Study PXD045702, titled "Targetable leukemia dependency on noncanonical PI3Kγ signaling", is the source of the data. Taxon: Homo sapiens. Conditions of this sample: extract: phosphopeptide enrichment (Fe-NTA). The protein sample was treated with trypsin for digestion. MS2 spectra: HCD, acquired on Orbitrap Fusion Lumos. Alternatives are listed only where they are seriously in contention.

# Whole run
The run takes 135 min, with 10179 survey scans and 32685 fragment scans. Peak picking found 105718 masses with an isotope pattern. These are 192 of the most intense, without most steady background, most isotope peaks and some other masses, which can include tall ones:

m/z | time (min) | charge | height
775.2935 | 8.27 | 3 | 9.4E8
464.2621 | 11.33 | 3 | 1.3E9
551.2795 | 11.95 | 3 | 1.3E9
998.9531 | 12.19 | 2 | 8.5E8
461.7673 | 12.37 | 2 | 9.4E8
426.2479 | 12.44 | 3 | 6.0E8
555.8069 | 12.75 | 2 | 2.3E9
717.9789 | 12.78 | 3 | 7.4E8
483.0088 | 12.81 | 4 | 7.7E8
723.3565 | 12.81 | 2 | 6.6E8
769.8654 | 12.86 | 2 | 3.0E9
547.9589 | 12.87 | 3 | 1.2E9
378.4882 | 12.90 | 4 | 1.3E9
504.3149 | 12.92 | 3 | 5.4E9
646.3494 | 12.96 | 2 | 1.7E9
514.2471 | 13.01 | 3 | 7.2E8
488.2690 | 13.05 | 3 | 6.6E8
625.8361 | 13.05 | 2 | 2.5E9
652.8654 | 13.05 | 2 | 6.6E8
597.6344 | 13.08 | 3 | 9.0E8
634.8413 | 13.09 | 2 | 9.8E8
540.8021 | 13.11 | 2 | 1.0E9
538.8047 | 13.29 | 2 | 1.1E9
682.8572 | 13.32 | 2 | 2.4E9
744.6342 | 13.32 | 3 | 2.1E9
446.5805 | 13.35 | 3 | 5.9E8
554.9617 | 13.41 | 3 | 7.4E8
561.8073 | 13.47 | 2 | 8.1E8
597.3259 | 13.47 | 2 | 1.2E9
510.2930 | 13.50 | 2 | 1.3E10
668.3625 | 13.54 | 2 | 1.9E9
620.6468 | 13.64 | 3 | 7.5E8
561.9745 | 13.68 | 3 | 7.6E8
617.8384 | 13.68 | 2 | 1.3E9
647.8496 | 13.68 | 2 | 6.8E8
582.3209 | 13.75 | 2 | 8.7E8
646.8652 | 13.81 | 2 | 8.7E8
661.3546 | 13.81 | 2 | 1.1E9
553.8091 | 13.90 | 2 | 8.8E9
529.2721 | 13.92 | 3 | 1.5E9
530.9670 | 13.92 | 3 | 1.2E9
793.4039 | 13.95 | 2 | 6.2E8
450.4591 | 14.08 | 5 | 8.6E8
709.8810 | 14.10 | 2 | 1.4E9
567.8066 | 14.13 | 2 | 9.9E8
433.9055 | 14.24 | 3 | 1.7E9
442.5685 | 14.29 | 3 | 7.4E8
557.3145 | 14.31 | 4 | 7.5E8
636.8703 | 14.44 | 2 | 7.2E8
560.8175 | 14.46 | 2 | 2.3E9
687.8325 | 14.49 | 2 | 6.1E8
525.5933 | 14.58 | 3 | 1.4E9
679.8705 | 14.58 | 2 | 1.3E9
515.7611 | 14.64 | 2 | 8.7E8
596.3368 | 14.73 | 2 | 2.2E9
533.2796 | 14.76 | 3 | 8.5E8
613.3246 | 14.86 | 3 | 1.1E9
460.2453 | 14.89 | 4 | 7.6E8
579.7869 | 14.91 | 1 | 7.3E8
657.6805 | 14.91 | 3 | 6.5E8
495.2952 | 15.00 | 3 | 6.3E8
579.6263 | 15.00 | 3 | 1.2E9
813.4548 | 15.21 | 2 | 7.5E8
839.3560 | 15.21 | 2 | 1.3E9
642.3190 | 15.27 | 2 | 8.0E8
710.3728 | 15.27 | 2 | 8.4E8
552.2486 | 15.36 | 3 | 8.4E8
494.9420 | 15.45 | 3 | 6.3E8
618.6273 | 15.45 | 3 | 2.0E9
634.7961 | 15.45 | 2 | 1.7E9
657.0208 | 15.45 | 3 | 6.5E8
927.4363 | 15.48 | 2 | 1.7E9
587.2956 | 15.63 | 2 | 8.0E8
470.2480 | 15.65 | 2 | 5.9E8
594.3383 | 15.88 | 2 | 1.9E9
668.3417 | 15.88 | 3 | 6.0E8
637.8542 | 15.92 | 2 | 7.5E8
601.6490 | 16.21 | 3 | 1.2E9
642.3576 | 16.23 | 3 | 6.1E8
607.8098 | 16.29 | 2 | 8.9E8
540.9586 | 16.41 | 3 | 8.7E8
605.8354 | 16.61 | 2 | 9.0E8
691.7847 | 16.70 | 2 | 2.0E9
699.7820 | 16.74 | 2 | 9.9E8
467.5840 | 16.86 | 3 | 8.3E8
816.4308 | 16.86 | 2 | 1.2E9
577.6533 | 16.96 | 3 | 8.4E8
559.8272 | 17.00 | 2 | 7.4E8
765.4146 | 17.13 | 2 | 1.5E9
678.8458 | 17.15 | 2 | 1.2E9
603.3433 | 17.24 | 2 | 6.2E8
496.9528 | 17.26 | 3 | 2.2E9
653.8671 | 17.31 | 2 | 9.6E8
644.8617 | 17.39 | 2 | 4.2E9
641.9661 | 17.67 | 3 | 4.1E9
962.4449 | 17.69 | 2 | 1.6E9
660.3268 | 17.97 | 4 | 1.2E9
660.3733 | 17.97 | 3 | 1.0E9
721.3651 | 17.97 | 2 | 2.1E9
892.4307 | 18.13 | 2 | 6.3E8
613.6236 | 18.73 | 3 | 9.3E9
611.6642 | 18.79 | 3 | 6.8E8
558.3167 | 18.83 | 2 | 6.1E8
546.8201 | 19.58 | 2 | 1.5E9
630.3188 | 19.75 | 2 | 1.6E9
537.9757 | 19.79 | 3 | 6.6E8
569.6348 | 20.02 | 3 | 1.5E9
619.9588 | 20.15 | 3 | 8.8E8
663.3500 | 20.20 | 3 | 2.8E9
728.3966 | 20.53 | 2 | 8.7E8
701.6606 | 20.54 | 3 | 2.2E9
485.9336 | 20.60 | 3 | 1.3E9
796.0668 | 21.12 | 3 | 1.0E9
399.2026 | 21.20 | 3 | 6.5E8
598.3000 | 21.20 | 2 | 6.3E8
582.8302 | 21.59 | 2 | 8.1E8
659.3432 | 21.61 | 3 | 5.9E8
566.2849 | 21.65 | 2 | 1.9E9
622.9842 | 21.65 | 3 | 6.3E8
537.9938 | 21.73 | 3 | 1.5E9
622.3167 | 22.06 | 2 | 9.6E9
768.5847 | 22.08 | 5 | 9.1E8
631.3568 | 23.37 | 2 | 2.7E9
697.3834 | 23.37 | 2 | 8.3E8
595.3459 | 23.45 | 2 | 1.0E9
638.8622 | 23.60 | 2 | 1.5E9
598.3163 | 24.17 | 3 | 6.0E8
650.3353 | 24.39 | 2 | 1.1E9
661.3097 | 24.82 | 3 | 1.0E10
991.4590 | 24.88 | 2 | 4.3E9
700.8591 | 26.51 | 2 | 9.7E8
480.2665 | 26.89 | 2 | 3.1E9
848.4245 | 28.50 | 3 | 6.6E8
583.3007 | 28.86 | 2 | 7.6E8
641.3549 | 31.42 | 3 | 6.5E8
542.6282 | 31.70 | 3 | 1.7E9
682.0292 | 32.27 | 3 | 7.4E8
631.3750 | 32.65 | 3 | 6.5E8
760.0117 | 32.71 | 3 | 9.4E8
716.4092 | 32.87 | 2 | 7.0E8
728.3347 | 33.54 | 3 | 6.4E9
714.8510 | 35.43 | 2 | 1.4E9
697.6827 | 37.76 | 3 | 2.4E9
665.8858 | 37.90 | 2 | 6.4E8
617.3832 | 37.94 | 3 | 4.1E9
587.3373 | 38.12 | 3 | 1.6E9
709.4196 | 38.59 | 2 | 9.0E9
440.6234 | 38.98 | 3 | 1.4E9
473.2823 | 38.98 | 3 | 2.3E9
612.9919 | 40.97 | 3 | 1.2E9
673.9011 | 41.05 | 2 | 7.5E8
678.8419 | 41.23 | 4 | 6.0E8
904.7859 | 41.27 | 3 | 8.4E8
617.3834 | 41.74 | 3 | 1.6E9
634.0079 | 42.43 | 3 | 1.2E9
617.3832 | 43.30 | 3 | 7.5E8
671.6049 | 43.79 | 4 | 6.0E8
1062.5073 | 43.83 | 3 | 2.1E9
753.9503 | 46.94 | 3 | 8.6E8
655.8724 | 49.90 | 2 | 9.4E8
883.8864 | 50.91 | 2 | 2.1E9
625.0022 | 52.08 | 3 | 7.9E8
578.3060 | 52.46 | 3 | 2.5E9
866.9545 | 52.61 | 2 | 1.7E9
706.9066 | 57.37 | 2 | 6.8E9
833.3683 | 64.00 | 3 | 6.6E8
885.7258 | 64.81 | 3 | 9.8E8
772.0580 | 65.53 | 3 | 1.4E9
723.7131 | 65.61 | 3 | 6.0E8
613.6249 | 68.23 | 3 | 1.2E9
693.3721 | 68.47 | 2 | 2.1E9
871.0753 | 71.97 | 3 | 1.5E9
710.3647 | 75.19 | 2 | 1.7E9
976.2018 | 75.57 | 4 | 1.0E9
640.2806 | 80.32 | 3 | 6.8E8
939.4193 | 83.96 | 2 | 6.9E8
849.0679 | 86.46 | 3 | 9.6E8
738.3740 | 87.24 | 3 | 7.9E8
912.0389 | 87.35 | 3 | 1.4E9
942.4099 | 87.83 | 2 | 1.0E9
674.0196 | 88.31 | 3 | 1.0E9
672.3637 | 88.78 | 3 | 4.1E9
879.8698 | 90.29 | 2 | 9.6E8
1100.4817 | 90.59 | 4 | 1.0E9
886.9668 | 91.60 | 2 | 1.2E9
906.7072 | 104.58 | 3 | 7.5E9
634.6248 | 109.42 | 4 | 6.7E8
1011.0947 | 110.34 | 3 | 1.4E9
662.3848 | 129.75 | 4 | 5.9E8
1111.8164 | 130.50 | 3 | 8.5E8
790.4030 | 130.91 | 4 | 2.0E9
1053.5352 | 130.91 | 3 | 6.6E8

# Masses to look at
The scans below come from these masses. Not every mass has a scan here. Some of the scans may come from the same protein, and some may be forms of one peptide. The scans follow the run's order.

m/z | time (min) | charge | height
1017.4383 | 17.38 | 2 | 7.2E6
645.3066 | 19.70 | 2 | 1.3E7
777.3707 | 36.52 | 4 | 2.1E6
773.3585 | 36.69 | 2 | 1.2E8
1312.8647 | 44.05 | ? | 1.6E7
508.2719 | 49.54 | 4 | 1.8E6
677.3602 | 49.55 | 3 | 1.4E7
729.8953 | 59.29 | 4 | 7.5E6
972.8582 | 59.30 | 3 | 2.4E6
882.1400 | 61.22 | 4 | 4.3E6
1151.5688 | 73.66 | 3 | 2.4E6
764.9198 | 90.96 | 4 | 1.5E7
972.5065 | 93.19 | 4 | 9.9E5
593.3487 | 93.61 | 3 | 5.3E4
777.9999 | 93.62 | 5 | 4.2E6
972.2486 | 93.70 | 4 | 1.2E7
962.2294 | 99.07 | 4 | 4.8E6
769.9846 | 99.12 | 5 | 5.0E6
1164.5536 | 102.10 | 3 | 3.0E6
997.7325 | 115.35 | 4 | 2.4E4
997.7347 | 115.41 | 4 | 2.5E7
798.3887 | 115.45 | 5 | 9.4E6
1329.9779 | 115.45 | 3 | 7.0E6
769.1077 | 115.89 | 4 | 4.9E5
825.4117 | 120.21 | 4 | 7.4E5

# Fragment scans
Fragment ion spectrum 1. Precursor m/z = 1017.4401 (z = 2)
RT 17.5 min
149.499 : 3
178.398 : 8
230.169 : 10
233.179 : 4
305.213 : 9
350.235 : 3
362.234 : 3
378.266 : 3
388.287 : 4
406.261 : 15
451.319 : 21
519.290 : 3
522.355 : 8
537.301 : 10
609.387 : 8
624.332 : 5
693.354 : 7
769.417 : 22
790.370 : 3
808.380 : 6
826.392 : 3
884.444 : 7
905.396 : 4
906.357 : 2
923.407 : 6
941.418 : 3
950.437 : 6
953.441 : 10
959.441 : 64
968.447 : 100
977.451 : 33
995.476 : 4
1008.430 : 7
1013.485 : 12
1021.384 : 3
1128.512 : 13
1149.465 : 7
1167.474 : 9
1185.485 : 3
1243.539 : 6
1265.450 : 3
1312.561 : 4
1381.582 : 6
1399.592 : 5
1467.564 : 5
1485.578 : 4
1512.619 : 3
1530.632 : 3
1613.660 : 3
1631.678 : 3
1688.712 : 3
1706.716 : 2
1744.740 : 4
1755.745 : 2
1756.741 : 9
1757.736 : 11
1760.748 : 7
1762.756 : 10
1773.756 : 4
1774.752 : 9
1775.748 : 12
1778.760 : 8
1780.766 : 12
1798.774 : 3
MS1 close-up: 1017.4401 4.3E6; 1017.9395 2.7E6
Peptide candidates:
  [+304.2071]-TMSS[+79.9663]DDEDC[+57.0215]SAK[+304.2071]: 98%
Interpreted peaks:
ion	m/z
y1	451.319
y2	522.355
y3	609.387
y4	769.417
y5	884.444
y6	1013.485
y7	1128.512
y8	1243.539
b1	406.261
b2	537.301
b3	624.332
b5	906.357
b6	1021.384
b8	1265.450
y6-H2O	995.476
y9-H3PO4	1312.561
y10-H3PO4	1399.592
y11-H3PO4	1530.632
b2-H2O	519.290
b4-H3PO4	693.354
b5-H3PO4	808.380
b6-H3PO4	923.407
b8-H3PO4	1167.474
b11-H3PO4	1485.578
a1	378.266
precursor-H3PO4 2+	968.447
precursor-H2O 2+	1008.430
tag ion	305.213

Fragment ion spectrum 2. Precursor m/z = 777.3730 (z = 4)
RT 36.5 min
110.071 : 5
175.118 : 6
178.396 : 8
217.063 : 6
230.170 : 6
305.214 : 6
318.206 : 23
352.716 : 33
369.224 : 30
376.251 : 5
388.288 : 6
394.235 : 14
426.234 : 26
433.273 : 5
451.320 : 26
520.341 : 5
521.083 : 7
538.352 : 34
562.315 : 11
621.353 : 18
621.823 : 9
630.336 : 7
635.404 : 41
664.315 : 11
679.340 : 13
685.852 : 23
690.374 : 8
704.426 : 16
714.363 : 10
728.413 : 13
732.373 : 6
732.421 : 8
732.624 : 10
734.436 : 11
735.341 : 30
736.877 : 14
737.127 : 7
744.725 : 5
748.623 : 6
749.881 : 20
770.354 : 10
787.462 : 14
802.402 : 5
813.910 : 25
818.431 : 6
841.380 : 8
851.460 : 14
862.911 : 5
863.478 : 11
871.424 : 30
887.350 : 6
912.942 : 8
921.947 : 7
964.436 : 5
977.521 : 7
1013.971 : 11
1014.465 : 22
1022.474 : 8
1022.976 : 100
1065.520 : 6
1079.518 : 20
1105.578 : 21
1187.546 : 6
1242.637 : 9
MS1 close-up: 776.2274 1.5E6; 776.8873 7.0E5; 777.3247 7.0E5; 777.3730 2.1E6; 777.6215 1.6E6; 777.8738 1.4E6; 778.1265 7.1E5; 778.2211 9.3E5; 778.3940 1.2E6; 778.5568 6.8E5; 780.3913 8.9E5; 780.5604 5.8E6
Peptide candidates:
  [+304.2071]-STQIENQHQGAQDTSDLM[+15.9949]S[+79.9663]PSK[+304.2071]: 99%
Interpreted peaks:
ion	m/z
y1	451.320
y2	538.352
y3	635.404
y3 2+	318.206
y4	802.402
b3	621.353
b4	734.436
b5	863.478
b6	977.521
b7	1105.578
b8	1242.637
b8 2+	621.823
b9 2+	685.852
b10 2+	714.363
b11 2+	749.881
b12 2+	813.910
b13 2+	871.424
b14 2+	921.947
b16 2+	1022.976
b17 2+	1079.518
y2-H2O	520.341
y4-H3PO4	704.426
y4-H3PO4 2+	352.716
y5-H3PO4	851.460
y5-H3PO4 2+	426.234
b13-NH3 2+	862.911
b14-H2O 2+	912.942
b16-H2O 2+	1013.971
b16-NH3 2+	1014.465
b19-H3PO4 2+	1187.546
imm. H	110.071
tag ion	305.214

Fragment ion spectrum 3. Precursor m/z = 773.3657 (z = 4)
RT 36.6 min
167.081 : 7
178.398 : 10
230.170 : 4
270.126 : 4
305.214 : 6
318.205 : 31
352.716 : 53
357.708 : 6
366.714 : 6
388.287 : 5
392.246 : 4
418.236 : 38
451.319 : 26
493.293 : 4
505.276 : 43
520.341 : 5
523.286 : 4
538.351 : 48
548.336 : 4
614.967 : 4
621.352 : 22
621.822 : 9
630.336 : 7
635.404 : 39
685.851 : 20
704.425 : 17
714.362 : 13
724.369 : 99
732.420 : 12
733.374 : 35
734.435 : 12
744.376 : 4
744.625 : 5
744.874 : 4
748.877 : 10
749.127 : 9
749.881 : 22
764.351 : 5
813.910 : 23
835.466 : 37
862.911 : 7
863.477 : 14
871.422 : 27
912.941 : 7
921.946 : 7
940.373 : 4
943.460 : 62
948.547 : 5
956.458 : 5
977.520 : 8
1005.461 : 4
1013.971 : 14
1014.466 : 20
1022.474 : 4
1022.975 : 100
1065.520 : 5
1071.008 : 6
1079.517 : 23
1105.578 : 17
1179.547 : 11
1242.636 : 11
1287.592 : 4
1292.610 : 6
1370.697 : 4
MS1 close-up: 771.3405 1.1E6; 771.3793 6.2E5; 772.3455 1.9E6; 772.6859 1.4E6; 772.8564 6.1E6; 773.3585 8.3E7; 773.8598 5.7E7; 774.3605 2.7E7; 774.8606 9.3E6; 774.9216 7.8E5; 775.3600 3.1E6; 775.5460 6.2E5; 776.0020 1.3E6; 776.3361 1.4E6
Against scan 2, this peptide measures about 16.03 Da lighter. Shared peaks include scan 2's b13 2+, b14 2+, b16 2+, b17 2+, y1, y2, y3 and y3 2+.
Peptide candidates:
  [+304.2071]-STQIENQHQGAQDTSDLMS[+79.9663]PSK[+304.2071]: 90%
Interpreted peaks:
ion	m/z
y1	451.319
y2	538.351
y3	635.404
y3 2+	318.205
b1	392.246
b2	493.293
b3	621.352
b4	734.435
b5	863.477
b6	977.520
b7	1105.578
b8	1242.636
b8 2+	621.822
b9	1370.697
b9 2+	685.851
b10 2+	714.362
b11 2+	749.881
b12 2+	813.910
b13 2+	871.422
b14 2+	921.946
b16 2+	1022.975
b17 2+	1079.517
y2-H2O	520.341
y4-H3PO4	704.425
y4-H3PO4 2+	352.716
y5-H3PO4	835.466
y5-H3PO4 2+	418.236
y6-H3PO4	948.547
y17-H3PO4 2+	1065.520
b13-NH3 2+	862.911
b14-H2O 2+	912.941
b15-H2O 2+	956.458
b16-H2O 2+	1013.971
b16-NH3 2+	1014.466
b17-NH3 2+	1071.008
b19-H3PO4 2+	1179.547
precursor-H3PO4 4+	748.877
tag ion	305.214
precursor-H3PO4 4+ isotope	749.127

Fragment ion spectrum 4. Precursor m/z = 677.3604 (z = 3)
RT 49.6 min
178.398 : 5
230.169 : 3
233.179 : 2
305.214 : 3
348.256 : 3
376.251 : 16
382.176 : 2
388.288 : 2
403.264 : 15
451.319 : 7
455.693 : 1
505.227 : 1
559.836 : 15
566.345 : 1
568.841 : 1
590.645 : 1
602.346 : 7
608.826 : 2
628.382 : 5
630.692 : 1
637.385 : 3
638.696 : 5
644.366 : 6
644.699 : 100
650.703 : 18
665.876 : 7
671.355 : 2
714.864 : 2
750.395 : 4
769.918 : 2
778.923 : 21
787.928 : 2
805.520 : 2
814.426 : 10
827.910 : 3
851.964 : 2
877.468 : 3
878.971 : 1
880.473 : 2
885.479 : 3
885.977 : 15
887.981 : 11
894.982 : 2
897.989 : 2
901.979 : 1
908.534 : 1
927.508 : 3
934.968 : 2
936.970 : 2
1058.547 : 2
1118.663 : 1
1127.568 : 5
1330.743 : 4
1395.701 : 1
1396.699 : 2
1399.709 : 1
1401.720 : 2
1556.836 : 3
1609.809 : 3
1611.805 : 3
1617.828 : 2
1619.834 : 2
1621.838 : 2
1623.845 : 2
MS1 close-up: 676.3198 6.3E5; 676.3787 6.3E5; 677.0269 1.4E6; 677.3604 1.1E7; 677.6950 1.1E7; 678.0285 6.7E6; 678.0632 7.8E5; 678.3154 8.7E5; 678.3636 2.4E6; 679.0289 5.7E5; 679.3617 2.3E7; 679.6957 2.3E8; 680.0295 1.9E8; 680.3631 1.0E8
Peptide candidates:
  [+304.2071]-APEPDLMS[+79.9663]PTRK[+304.2071]: 99%
Interpreted peaks:
ion	m/z
y1	451.319
y4	805.520
y4 2+	403.264
y7 2+	608.826
y9 2+	714.864
y11 2+	827.910
b1	376.251
b3	602.346
b5	814.426
b6	927.508
b7	1058.547
y7-H3PO4	1118.663
y7-H3PO4 2+	559.836
y9-H3PO4	1330.743
y9-H3PO4 2+	665.876
y11-H3PO4	1556.836
y11-H3PO4 2+	778.923
b8-H3PO4	1127.568
a1	348.256
precursor-H3PO4 3+	644.699
precursor-H2O 3+	671.355
tag ion	305.214

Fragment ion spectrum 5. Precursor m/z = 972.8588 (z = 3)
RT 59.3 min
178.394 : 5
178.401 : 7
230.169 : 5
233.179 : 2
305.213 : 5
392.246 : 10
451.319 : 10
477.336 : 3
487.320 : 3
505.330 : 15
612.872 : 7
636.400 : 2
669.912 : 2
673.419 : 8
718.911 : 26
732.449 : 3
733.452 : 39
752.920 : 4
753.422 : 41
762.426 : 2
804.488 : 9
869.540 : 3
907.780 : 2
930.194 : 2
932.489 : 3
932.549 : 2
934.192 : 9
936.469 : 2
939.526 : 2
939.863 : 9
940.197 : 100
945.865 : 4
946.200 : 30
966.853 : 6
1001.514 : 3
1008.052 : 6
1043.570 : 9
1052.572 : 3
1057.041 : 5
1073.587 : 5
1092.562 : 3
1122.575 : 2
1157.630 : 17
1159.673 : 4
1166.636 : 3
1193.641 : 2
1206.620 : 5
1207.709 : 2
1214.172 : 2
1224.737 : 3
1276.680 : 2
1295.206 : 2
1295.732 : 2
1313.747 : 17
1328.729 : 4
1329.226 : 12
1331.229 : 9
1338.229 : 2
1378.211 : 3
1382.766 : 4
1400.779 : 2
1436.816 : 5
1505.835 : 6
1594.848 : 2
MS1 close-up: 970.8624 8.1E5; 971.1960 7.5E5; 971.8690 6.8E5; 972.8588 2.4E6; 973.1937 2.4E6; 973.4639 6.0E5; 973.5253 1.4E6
Peptide candidates:
  [+304.2071]-SLPAPVAQRPDS[+79.9663]PGGGLQAPGQK[+304.2071]: 99%
Interpreted peaks:
ion	m/z
y1	451.319
y3	636.400
y4	733.452
y5	804.488
y6	932.549
y9	1159.673
y11	1313.747
y19 2+	1122.575
y21 2+	1206.620
b1	392.246
b2	505.330
b4	673.419
b6	869.540
b9	1224.737
b9 2+	612.872
b11	1436.816
b11 2+	718.911
b16 2+	936.469
b18 2+	1057.041
b19 2+	1092.562
y12-H3PO4	1382.766
y14-H3PO4	1594.848
y19-H3PO4 2+	1073.587
y21-H3PO4 2+	1157.630
y22-H3PO4 2+	1214.172
b2-H2O	487.320
b9-NH3	1207.709
b12-H3PO4	1505.835
b12-H3PO4 2+	753.422
b18-H3PO4 2+	1008.052
b19-H3PO4 2+	1043.570
a2	477.336
precursor-H3PO4 3+	940.197
precursor-H2O 3+	966.853
tag ion	305.213

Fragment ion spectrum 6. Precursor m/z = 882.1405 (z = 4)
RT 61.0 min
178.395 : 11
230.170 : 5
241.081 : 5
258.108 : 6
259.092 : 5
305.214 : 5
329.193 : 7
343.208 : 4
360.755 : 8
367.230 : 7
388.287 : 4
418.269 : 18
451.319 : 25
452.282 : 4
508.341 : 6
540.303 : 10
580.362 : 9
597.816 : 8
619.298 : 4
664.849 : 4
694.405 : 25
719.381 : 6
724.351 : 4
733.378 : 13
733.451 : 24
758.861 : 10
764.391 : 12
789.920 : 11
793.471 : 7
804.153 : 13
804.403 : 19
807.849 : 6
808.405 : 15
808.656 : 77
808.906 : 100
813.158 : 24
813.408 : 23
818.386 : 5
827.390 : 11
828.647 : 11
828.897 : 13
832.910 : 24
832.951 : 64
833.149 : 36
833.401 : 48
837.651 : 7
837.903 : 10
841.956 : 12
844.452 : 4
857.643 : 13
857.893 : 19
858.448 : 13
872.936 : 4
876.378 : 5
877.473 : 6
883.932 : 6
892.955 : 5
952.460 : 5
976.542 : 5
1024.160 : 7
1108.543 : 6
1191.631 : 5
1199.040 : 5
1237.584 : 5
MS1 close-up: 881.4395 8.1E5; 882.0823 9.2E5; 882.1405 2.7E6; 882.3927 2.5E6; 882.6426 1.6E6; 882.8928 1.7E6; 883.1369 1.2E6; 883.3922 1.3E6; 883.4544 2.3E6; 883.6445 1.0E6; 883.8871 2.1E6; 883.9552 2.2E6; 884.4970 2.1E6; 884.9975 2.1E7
Peptide candidates:
  [+304.2071]-NMVDLVNTHHLHS[+79.9663]S[+79.9663]S[+79.9663]DDEDDRLK[+304.2071]: 98%
Interpreted peaks:
ion	m/z
y1	451.319
y3 2+	360.755
y4 2+	418.269
y6 2+	540.303
y7 2+	597.816
b4	764.391
b5	877.473
b6	976.542
b8	1191.631
b9 2+	664.849
b10 2+	733.378
b11 2+	789.920
b12 2+	858.448
b13-H3PO4 2+	892.955
precursor-H3PO4 4+	857.643
tag ion	305.214
precursor-H3PO4 4+ isotope	857.893

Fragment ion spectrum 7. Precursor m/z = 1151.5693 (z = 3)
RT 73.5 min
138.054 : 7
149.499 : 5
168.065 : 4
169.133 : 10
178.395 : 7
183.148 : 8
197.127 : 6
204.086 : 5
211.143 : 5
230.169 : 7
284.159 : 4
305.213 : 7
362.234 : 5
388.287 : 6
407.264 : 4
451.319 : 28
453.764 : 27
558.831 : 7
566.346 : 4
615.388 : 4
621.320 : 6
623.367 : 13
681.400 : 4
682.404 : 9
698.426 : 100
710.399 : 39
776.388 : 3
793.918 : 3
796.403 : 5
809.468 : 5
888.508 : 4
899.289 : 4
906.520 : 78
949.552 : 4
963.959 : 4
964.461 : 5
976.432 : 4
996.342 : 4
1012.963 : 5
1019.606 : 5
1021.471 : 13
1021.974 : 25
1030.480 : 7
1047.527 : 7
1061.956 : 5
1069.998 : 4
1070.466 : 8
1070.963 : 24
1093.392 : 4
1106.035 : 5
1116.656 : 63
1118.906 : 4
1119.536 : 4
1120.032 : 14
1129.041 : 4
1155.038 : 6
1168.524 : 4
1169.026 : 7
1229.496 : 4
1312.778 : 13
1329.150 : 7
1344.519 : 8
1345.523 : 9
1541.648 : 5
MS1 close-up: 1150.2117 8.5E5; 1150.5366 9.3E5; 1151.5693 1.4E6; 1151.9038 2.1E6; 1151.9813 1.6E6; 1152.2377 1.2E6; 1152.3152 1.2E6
Peptide candidates: not identified

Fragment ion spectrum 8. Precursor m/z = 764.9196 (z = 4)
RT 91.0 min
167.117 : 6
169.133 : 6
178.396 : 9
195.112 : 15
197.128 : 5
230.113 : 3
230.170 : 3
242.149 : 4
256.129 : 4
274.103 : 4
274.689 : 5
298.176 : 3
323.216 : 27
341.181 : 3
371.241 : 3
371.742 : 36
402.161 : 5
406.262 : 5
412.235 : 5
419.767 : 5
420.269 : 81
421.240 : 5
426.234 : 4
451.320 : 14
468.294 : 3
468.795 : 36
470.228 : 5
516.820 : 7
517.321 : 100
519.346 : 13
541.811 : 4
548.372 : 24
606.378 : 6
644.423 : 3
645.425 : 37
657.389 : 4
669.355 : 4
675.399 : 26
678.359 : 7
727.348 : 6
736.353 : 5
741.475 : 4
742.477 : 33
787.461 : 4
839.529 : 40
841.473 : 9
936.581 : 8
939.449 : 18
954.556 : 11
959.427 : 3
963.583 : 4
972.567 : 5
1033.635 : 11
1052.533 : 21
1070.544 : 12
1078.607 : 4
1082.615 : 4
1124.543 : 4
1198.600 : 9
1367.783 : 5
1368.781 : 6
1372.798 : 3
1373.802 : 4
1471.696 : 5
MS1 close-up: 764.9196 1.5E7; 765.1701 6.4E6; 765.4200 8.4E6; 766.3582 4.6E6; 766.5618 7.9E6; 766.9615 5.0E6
Peptide candidates:
  [+304.2071]-TLSS[+79.9663]PSLQTDGIAATPVPPPPPPK[+304.2071]: 98%
Interpreted peaks:
ion	m/z
y1	451.320
y2	548.372
y2 2+	274.689
y3	645.425
y3 2+	323.216
y4	742.477
y4 2+	371.742
y5	839.529
y5 2+	420.269
y6	936.581
y6 2+	468.795
y7	1033.635
y7 2+	517.321
b1	406.262
b2	519.346
b3	606.378
b7	1070.544
b8	1198.600
b11	1471.696
y10-NH3 2+	657.389
b4-H3PO4	675.399
b6-H2O	939.449
b7-H3PO4	972.567
b7-H2O	1052.533
internal-PP-CO	167.117
internal-PV-CO	169.133
internal-PP	195.112
internal-PV	197.128
internal-QT	230.113
internal-LQ	242.149
internal-TDG	274.103
internal-PSL	298.176
internal-AATP	341.181
internal-QTDG	402.161
internal-PSLQ	426.234

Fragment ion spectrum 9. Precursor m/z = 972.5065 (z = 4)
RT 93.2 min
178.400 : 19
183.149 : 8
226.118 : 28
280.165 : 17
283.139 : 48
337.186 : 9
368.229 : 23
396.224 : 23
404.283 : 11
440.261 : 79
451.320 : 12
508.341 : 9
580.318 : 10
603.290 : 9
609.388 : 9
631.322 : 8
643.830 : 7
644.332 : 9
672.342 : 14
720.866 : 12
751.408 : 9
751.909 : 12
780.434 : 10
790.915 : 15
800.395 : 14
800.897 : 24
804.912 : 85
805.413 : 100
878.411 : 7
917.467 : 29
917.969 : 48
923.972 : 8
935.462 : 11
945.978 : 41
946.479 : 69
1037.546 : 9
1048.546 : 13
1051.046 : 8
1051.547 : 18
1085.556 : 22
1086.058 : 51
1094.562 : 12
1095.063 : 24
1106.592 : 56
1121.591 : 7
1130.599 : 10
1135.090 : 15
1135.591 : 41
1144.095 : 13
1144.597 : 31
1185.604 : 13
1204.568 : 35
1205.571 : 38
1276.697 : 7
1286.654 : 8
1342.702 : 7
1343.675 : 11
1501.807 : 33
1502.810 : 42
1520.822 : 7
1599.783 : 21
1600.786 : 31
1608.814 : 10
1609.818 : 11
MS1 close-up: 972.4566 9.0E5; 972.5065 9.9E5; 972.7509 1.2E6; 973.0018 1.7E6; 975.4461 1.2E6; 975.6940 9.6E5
Peptide candidates:
  [+304.2071]-VSGEEELHTGPPAPQGPLSVPQGLPTQSLAS[+79.9663]PPAR as its M+1 isotope: 85%
Interpreted peaks:
ion	m/z
y4	440.261
y8	878.411
y11	1204.568
y15	1599.783
y15 2+	800.395
b1	404.283
b6	935.462
b7	1048.546
b8	1185.604
b9	1286.654
b9 2+	643.830
b10	1343.675
b10 2+	672.342
b11 2+	720.866
b13	1608.814
b13 2+	804.912
b15 2+	917.467
b16 2+	945.978
b18 2+	1051.046
b19 2+	1094.562
b20 2+	1144.095
y6-H3PO4	580.318
y8-H3PO4	780.434
y11-H3PO4	1106.592
y13-H3PO4	1276.697
y15-H3PO4	1501.807
y15-H3PO4 2+	751.408
b19-H2O 2+	1085.556
b19-NH3 2+	1086.058
b20-H2O 2+	1135.090
b20-NH3 2+	1135.591
internal-PQ	226.118
internal-PQG	283.139
internal-QGPL	396.224
b9 2+ isotope	644.332
y15-H3PO4 2+ isotope	751.909
y15 2+ isotope	800.897
b13 2+ isotope	805.413
b15 2+ isotope	917.969
b16 2+ isotope	946.479
b18 2+ isotope	1051.547
b19 2+ isotope	1095.063
b20 2+ isotope	1144.597
y11 isotope	1205.571
y15-H3PO4 isotope	1502.810
y15 isotope	1600.786
b13 isotope	1609.818

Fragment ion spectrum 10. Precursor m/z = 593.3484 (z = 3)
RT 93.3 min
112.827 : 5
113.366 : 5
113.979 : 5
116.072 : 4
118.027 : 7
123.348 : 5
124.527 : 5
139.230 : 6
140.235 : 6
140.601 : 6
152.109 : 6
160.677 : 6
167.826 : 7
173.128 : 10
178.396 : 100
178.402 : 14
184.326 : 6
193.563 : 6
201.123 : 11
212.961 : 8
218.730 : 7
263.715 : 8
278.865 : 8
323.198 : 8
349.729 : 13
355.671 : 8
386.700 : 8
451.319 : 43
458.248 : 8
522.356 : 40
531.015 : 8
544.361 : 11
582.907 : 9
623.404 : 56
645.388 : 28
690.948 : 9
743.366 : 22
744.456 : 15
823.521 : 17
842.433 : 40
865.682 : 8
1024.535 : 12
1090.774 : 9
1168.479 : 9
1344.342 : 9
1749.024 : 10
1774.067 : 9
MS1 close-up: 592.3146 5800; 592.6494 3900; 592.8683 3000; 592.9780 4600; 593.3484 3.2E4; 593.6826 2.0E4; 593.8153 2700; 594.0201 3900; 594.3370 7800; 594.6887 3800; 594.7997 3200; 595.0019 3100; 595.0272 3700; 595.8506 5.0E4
Peptide candidates:
  [+304.2071]-VS[+79.9663]TAVLSITAK[+304.2071]: 70%
  [+304.2071]-VST[+79.9663]AVLSITAK[+304.2071]: 25%
Interpreted peaks for the first candidate:
ion	m/z
y1	451.319
y2	522.356
y3	623.404
y5	823.521
b4	743.366
b5	842.433
b4-H3PO4	645.388
b5-H3PO4	744.456
b7-H2O	1024.535
internal-LS-CO	173.128
internal-LS	201.123

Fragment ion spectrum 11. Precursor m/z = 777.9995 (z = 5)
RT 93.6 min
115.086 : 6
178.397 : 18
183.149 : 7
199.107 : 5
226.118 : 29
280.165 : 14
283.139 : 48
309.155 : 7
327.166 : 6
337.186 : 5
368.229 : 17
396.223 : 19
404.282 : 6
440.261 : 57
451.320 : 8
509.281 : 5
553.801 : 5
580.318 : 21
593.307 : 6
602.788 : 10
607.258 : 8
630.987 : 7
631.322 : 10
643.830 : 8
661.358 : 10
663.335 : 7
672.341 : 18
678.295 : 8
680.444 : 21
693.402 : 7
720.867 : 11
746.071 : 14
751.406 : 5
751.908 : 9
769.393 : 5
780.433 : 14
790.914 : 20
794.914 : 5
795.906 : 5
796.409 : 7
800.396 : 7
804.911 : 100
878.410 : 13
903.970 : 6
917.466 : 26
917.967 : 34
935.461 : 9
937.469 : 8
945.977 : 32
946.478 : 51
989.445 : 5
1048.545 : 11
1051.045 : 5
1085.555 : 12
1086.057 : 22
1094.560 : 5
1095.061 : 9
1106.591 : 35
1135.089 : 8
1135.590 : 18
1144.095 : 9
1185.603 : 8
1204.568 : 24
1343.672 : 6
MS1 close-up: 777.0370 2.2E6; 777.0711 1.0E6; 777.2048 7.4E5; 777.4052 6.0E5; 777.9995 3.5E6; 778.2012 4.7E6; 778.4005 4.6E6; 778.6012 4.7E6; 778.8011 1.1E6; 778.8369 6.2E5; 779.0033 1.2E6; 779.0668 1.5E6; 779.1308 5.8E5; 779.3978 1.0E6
Peptide candidates:
  [+304.2071]-VSGEEELHTGPPAPQGPLSVPQGLPTQSLAS[+79.9663]PPAR: 99%
Interpreted peaks:
ion	m/z
y4	440.261
y5	607.258
y6	678.295
y8	878.410
y11	1204.568
y11 2+	602.788
y15 2+	800.396
b1	404.282
b6	935.461
b7	1048.545
b8	1185.603
b8 2+	593.307
b9 2+	643.830
b10	1343.672
b10 2+	672.341
b11 2+	720.867
b12 2+	769.393
b13 2+	804.911
b15 2+	917.466
b16 2+	945.977
b18 2+	1051.045
b19 2+	1094.560
b20 2+	1144.095
y5-H3PO4	509.281
y6-H3PO4	580.318
y7-H3PO4	693.402
y8-H3PO4	780.433
y9-NH3	989.445
y11-H3PO4	1106.591
y11-H3PO4 2+	553.801
y15-H3PO4 2+	751.406
b10-H2O 2+	663.335
b13-H2O 2+	795.906
b16-NH3 2+	937.469
b19-H2O 2+	1085.555
b19-NH3 2+	1086.057
b20-H2O 2+	1135.089
b20-NH3 2+	1135.590
internal-PT	199.107
internal-PQ	226.118
internal-PQG	283.139
internal-PTQ-H2O	309.155
internal-PTQ	327.166
internal-QGPL	396.223
y15-H3PO4 2+ isotope	751.908
b13-H2O 2+ isotope	796.409
b15 2+ isotope	917.967
b16 2+ isotope	946.478
b19 2+ isotope	1095.061

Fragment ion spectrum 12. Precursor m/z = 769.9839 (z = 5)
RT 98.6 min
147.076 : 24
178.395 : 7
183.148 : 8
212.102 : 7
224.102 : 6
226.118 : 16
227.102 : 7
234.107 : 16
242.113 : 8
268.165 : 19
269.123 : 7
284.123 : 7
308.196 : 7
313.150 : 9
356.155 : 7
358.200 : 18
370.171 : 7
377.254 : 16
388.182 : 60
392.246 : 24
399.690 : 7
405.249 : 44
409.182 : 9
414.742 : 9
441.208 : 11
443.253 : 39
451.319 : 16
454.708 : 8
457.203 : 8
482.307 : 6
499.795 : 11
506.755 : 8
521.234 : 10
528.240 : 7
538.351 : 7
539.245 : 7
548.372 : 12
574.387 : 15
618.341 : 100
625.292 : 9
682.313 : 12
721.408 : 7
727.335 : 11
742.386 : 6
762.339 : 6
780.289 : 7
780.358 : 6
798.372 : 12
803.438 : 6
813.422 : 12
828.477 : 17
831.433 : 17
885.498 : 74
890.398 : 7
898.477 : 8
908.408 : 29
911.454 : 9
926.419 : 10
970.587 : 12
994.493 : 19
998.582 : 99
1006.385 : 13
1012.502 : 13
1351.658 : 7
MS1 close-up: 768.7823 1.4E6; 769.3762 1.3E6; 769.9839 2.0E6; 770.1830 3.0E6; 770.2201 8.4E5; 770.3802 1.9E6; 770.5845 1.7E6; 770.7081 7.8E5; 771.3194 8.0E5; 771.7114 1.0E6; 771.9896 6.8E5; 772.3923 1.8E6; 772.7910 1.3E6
Peptide candidates:
  [+304.2071]-SPEPLGLPQSQSAQALTPPPIPNGSAPEGPAS[+79.9663]PGSQ: 90%
Interpreted peaks:
ion	m/z
y1	147.076
y2	234.107
y4	388.182
y8	780.289
y10	1006.385
b1	392.246
b3	618.341
b5	828.477
b6	885.498
b7	998.582
y4-H2O	370.171
y5-H3PO4	457.203
y6-H3PO4	528.240
y7-H3PO4	625.292
y8-H3PO4	682.313
y10-H3PO4	908.408
a7	970.587
internal-PN	212.102
internal-PGS-H2O	224.102
internal-PQ	226.118
internal-PE	227.102
internal-PGS	242.113
internal-PLG	268.165
internal-PNG	269.123
internal-PEG	284.123
internal-PPI	308.196
internal-PQS	313.150
internal-PNGS	356.155
internal-PPPI	405.249
internal-PQSQ	441.208

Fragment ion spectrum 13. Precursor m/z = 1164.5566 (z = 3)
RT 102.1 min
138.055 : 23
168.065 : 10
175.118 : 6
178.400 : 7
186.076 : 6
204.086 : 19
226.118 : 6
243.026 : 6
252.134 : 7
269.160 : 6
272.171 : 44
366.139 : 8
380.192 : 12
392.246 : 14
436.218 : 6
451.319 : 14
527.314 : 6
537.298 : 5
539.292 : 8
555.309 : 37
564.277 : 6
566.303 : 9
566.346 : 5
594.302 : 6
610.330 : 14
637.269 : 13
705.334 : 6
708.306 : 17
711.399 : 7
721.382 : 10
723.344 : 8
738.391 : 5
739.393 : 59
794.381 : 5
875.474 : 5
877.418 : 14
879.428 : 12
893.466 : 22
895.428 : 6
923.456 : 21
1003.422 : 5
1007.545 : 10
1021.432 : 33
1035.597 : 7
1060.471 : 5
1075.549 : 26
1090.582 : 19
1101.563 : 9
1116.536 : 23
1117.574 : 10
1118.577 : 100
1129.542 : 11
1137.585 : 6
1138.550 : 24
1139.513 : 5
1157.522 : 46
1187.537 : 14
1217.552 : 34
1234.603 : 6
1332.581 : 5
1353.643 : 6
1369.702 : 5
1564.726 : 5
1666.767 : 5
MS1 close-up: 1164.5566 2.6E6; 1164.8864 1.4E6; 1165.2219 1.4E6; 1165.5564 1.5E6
Peptide candidates:
  [+304.2071]-SYPSPGPQPPGPSWTATFDPVPTDAPTS[+79.9663]PR: 85%
Interpreted peaks:
ion	m/z
y1	175.118
y2	272.171
y5	637.269
y6	708.306
y9	1021.432
y11	1217.552
y12	1332.581
y22 2+	1187.537
b1	392.246
b2	555.309
b4	739.393
b6	893.466
b8	1118.577
b11	1369.702
y5-H3PO4	539.292
y6-H3PO4	610.330
y9-H3PO4	923.456
y9-H2O	1003.422
y12-H3PO4	1234.603
y22-H3PO4 2+	1138.550
b2-H2O	537.298
b4-H2O	721.382
a2	527.314
a4	711.399
a8	1090.582
internal-PQ	226.118
internal-PGP	252.134
internal-PGPQ	380.192
internal-PSPGP	436.218
internal-PSPGPQ	564.277

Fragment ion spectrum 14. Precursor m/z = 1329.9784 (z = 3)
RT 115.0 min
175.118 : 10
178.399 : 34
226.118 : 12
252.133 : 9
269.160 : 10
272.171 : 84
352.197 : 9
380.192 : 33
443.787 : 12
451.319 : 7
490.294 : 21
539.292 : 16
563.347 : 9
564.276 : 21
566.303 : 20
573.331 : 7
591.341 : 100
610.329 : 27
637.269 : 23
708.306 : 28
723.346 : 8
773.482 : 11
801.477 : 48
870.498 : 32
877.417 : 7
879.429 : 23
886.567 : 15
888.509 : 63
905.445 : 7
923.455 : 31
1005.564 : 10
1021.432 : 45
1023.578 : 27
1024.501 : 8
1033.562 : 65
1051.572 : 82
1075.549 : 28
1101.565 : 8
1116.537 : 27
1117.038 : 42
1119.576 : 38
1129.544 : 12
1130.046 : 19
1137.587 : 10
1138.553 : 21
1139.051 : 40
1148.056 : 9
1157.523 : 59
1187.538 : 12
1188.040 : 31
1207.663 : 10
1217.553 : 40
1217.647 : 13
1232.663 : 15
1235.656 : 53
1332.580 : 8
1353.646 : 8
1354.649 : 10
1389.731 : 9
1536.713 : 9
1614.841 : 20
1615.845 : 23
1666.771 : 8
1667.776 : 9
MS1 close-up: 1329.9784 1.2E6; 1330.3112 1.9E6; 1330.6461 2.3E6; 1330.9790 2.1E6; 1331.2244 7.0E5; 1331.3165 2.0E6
Relative to scan 13, this peptide measures about 496.27 Da heavier. The peaks in common include scan 13's y1, y2, y5, y6, y9, y11, y12 and y22 2+. Moved by the same mass: that scan's b1 to 888.509 (b7 here), b2 to 1051.572 (b8 here), b4 to 1235.656 (b10 here), b6 to 1389.731 (b12 here), b8 to 1614.841 (b14 here).
Peptide candidates:
  [+304.2071]-GGATPLSYPSPGPQPPGPSWTATFDPVPTDAPTS[+79.9663]PR: 85%
Interpreted peaks:
ion	m/z
y1	175.118
y2	272.171
y5	637.269
y6	708.306
y9	1021.432
y11	1217.553
y12	1332.580
y22 2+	1187.538
b3	490.294
b4	591.341
b6	801.477
b7	888.509
b8	1051.572
b10	1235.656
b12	1389.731
b14	1614.841
y5-H3PO4	539.292
y6-H3PO4	610.329
y9-H3PO4	923.455
y11-H3PO4	1119.576
y22-H3PO4 2+	1138.553
b4-H2O	573.331
b7-H2O	870.498
b8-H2O	1033.562
b10-H2O	1217.647
a4	563.347
a6	773.482
a8	1023.578
a10	1207.663
internal-PQ	226.118
internal-PGP	252.133
internal-PGPQ	380.192
internal-PSPGPQ	564.276
y22-H3PO4 2+ isotope	1139.051
y22 2+ isotope	1188.040
b14 isotope	1615.845

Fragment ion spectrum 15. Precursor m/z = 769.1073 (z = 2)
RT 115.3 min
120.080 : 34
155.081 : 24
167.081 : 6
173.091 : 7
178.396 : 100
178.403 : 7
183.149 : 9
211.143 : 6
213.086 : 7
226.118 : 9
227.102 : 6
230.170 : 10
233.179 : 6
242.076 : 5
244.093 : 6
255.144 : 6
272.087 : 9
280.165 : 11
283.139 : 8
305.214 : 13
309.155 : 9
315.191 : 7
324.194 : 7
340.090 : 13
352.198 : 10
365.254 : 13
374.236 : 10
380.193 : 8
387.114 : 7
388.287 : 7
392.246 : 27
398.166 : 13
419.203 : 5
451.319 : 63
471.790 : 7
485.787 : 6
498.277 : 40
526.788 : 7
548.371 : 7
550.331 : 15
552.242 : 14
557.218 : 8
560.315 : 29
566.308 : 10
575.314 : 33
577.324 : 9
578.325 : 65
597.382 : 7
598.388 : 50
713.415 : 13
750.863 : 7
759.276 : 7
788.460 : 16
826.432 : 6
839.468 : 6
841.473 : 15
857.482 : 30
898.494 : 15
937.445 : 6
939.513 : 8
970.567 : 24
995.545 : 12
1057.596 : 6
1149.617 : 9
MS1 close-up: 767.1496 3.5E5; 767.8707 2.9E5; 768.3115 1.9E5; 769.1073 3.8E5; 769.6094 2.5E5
Peptide candidates: none found

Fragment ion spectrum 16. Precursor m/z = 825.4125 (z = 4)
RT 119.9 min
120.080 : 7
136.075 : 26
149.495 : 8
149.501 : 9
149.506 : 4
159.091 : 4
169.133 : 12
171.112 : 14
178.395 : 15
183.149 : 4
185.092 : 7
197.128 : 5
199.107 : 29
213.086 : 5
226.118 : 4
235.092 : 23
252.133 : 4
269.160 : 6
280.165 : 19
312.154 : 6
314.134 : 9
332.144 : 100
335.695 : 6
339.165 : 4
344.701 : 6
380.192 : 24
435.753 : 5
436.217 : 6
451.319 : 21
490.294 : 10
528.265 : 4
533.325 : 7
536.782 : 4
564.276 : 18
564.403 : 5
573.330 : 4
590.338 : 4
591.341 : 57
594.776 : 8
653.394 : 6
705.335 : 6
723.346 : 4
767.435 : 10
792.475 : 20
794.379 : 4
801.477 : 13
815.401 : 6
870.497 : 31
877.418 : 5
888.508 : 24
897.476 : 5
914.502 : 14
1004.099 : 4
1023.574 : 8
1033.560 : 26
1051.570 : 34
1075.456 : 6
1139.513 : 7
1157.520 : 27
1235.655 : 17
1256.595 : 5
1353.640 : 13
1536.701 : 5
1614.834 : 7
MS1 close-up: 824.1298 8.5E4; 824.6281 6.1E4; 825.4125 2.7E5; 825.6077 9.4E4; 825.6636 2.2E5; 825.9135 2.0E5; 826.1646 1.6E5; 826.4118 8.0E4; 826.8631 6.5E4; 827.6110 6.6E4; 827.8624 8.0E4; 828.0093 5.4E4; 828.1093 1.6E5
Compared with scan 14, this peptide measures about 689.29 Da lighter. Recurring here: that scan's b3, b4, b6, b7, b8, b10 and b14. Moved by the same mass: that scan's y9 to 332.144 (y3 here), y11 to 528.265 (y5 here).
Peptide candidates:
  [+304.2071]-GGATPLSYPSPGPQPPGPSWTATFDPVPTD: 90%
Interpreted peaks:
ion	m/z
y2	235.092
y3	332.144
y5	528.265
b3	490.294
b4	591.341
b6	801.477
b7	888.508
b8	1051.570
b10	1235.655
b14	1614.834
y3-H2O	314.134
b4-H2O	573.330
b7-H2O	870.497
b8-H2O	1033.560
a8	1023.574
internal-PV-CO	169.133
internal-TP-CO	171.112
internal-PS	185.092
internal-PV	197.128
internal-TP	199.107
internal-DP	213.086
internal-PQ	226.118
internal-PGP	252.133
internal-DPV	312.154
internal-PSPG	339.165
internal-PGPQ	380.192
internal-PSPGP	436.217
internal-PSPGPQ	564.276
imm. F	120.080
imm. Y	136.075
imm. W	159.091

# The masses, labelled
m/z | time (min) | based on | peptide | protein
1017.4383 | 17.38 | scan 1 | [+304.2071]-TMSS[+79.9663]DDEDC[+57.0215]SAK[+304.2071] | INTS10
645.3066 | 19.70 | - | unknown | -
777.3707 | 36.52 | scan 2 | [+304.2071]-STQIENQHQGAQDTSDLM[+15.9949]S[+79.9663]PSK[+304.2071] | INTS10
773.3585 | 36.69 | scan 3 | [+304.2071]-STQIENQHQGAQDTSDLMS[+79.9663]PSK[+304.2071] | INTS10
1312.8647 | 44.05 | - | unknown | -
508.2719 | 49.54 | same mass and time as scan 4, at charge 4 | [+304.2071]-APEPDLMS[+79.9663]PTRK[+304.2071] | DOCK5
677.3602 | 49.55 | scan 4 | [+304.2071]-APEPDLMS[+79.9663]PTRK[+304.2071] | DOCK5
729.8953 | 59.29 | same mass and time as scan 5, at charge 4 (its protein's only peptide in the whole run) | [+304.2071]-SLPAPVAQRPDS[+79.9663]PGGGLQAPGQK[+304.2071] | HABP4 (rests on one peptide)
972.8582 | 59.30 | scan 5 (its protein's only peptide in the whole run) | [+304.2071]-SLPAPVAQRPDS[+79.9663]PGGGLQAPGQK[+304.2071] | HABP4 (rests on one peptide)
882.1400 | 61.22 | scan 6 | [+304.2071]-NMVDLVNTHHLHS[+79.9663]S[+79.9663]S[+79.9663]DDEDDRLK[+304.2071] | PPP6R1
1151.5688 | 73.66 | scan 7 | unknown | -
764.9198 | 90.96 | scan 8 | [+304.2071]-TLSS[+79.9663]PSLQTDGIAATPVPPPPPPK[+304.2071] | DOCK5
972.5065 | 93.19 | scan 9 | [+304.2071]-VSGEEELHTGPPAPQGPLSVPQGLPTQSLAS[+79.9663]PPAR as its M+1 isotope | PPP6R1
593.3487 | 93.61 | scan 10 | [+304.2071]-VS[+79.9663]TAVLSITAK[+304.2071] (site uncertain) | PSMD1
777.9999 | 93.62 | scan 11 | [+304.2071]-VSGEEELHTGPPAPQGPLSVPQGLPTQSLAS[+79.9663]PPAR | PPP6R1
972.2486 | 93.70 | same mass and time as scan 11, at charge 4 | [+304.2071]-VSGEEELHTGPPAPQGPLSVPQGLPTQSLAS[+79.9663]PPAR | PPP6R1
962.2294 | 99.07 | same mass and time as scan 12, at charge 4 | [+304.2071]-SPEPLGLPQSQSAQALTPPPIPNGSAPEGPAS[+79.9663]PGSQ | PPP6R1
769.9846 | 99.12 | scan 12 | [+304.2071]-SPEPLGLPQSQSAQALTPPPIPNGSAPEGPAS[+79.9663]PGSQ | PPP6R1
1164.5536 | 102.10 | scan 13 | [+304.2071]-SYPSPGPQPPGPSWTATFDPVPTDAPTS[+79.9663]PR | PPP6R1
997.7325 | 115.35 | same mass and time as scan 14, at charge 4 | [+304.2071]-GGATPLSYPSPGPQPPGPSWTATFDPVPTDAPTS[+79.9663]PR | PPP6R1
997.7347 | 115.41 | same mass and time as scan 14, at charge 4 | [+304.2071]-GGATPLSYPSPGPQPPGPSWTATFDPVPTDAPTS[+79.9663]PR | PPP6R1
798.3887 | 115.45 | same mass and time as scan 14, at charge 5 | [+304.2071]-GGATPLSYPSPGPQPPGPSWTATFDPVPTDAPTS[+79.9663]PR | PPP6R1
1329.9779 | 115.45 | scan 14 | [+304.2071]-GGATPLSYPSPGPQPPGPSWTATFDPVPTDAPTS[+79.9663]PR | PPP6R1
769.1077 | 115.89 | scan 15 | unknown | -
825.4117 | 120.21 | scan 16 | [+304.2071]-GGATPLSYPSPGPQPPGPSWTATFDPVPTD | PPP6R1

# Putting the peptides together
- Scans 1, 2 and 3: 2 peptides of Integrator complex subunit 10 (INTS10, Q9NVR2). These scans cover residues 213-234 and 379-390 of its 710 residues.
- Scans 4 and 8: 2 peptides of Dedicator of cytokinesis protein 5 (DOCK5, Q9H7D0). These scans cover residues 1749-1760 and 1800-1823 of its 1870 residues.
- Scans 6, 9, 11, 12, 13, 14 and 16: 6 peptides of Serine/threonine-protein phosphatase 6 regulatory subunit 1 (PPP6R1, Q9UPN7). These scans cover residues 517-539, 693-763 and 846-881 of its 881 residues.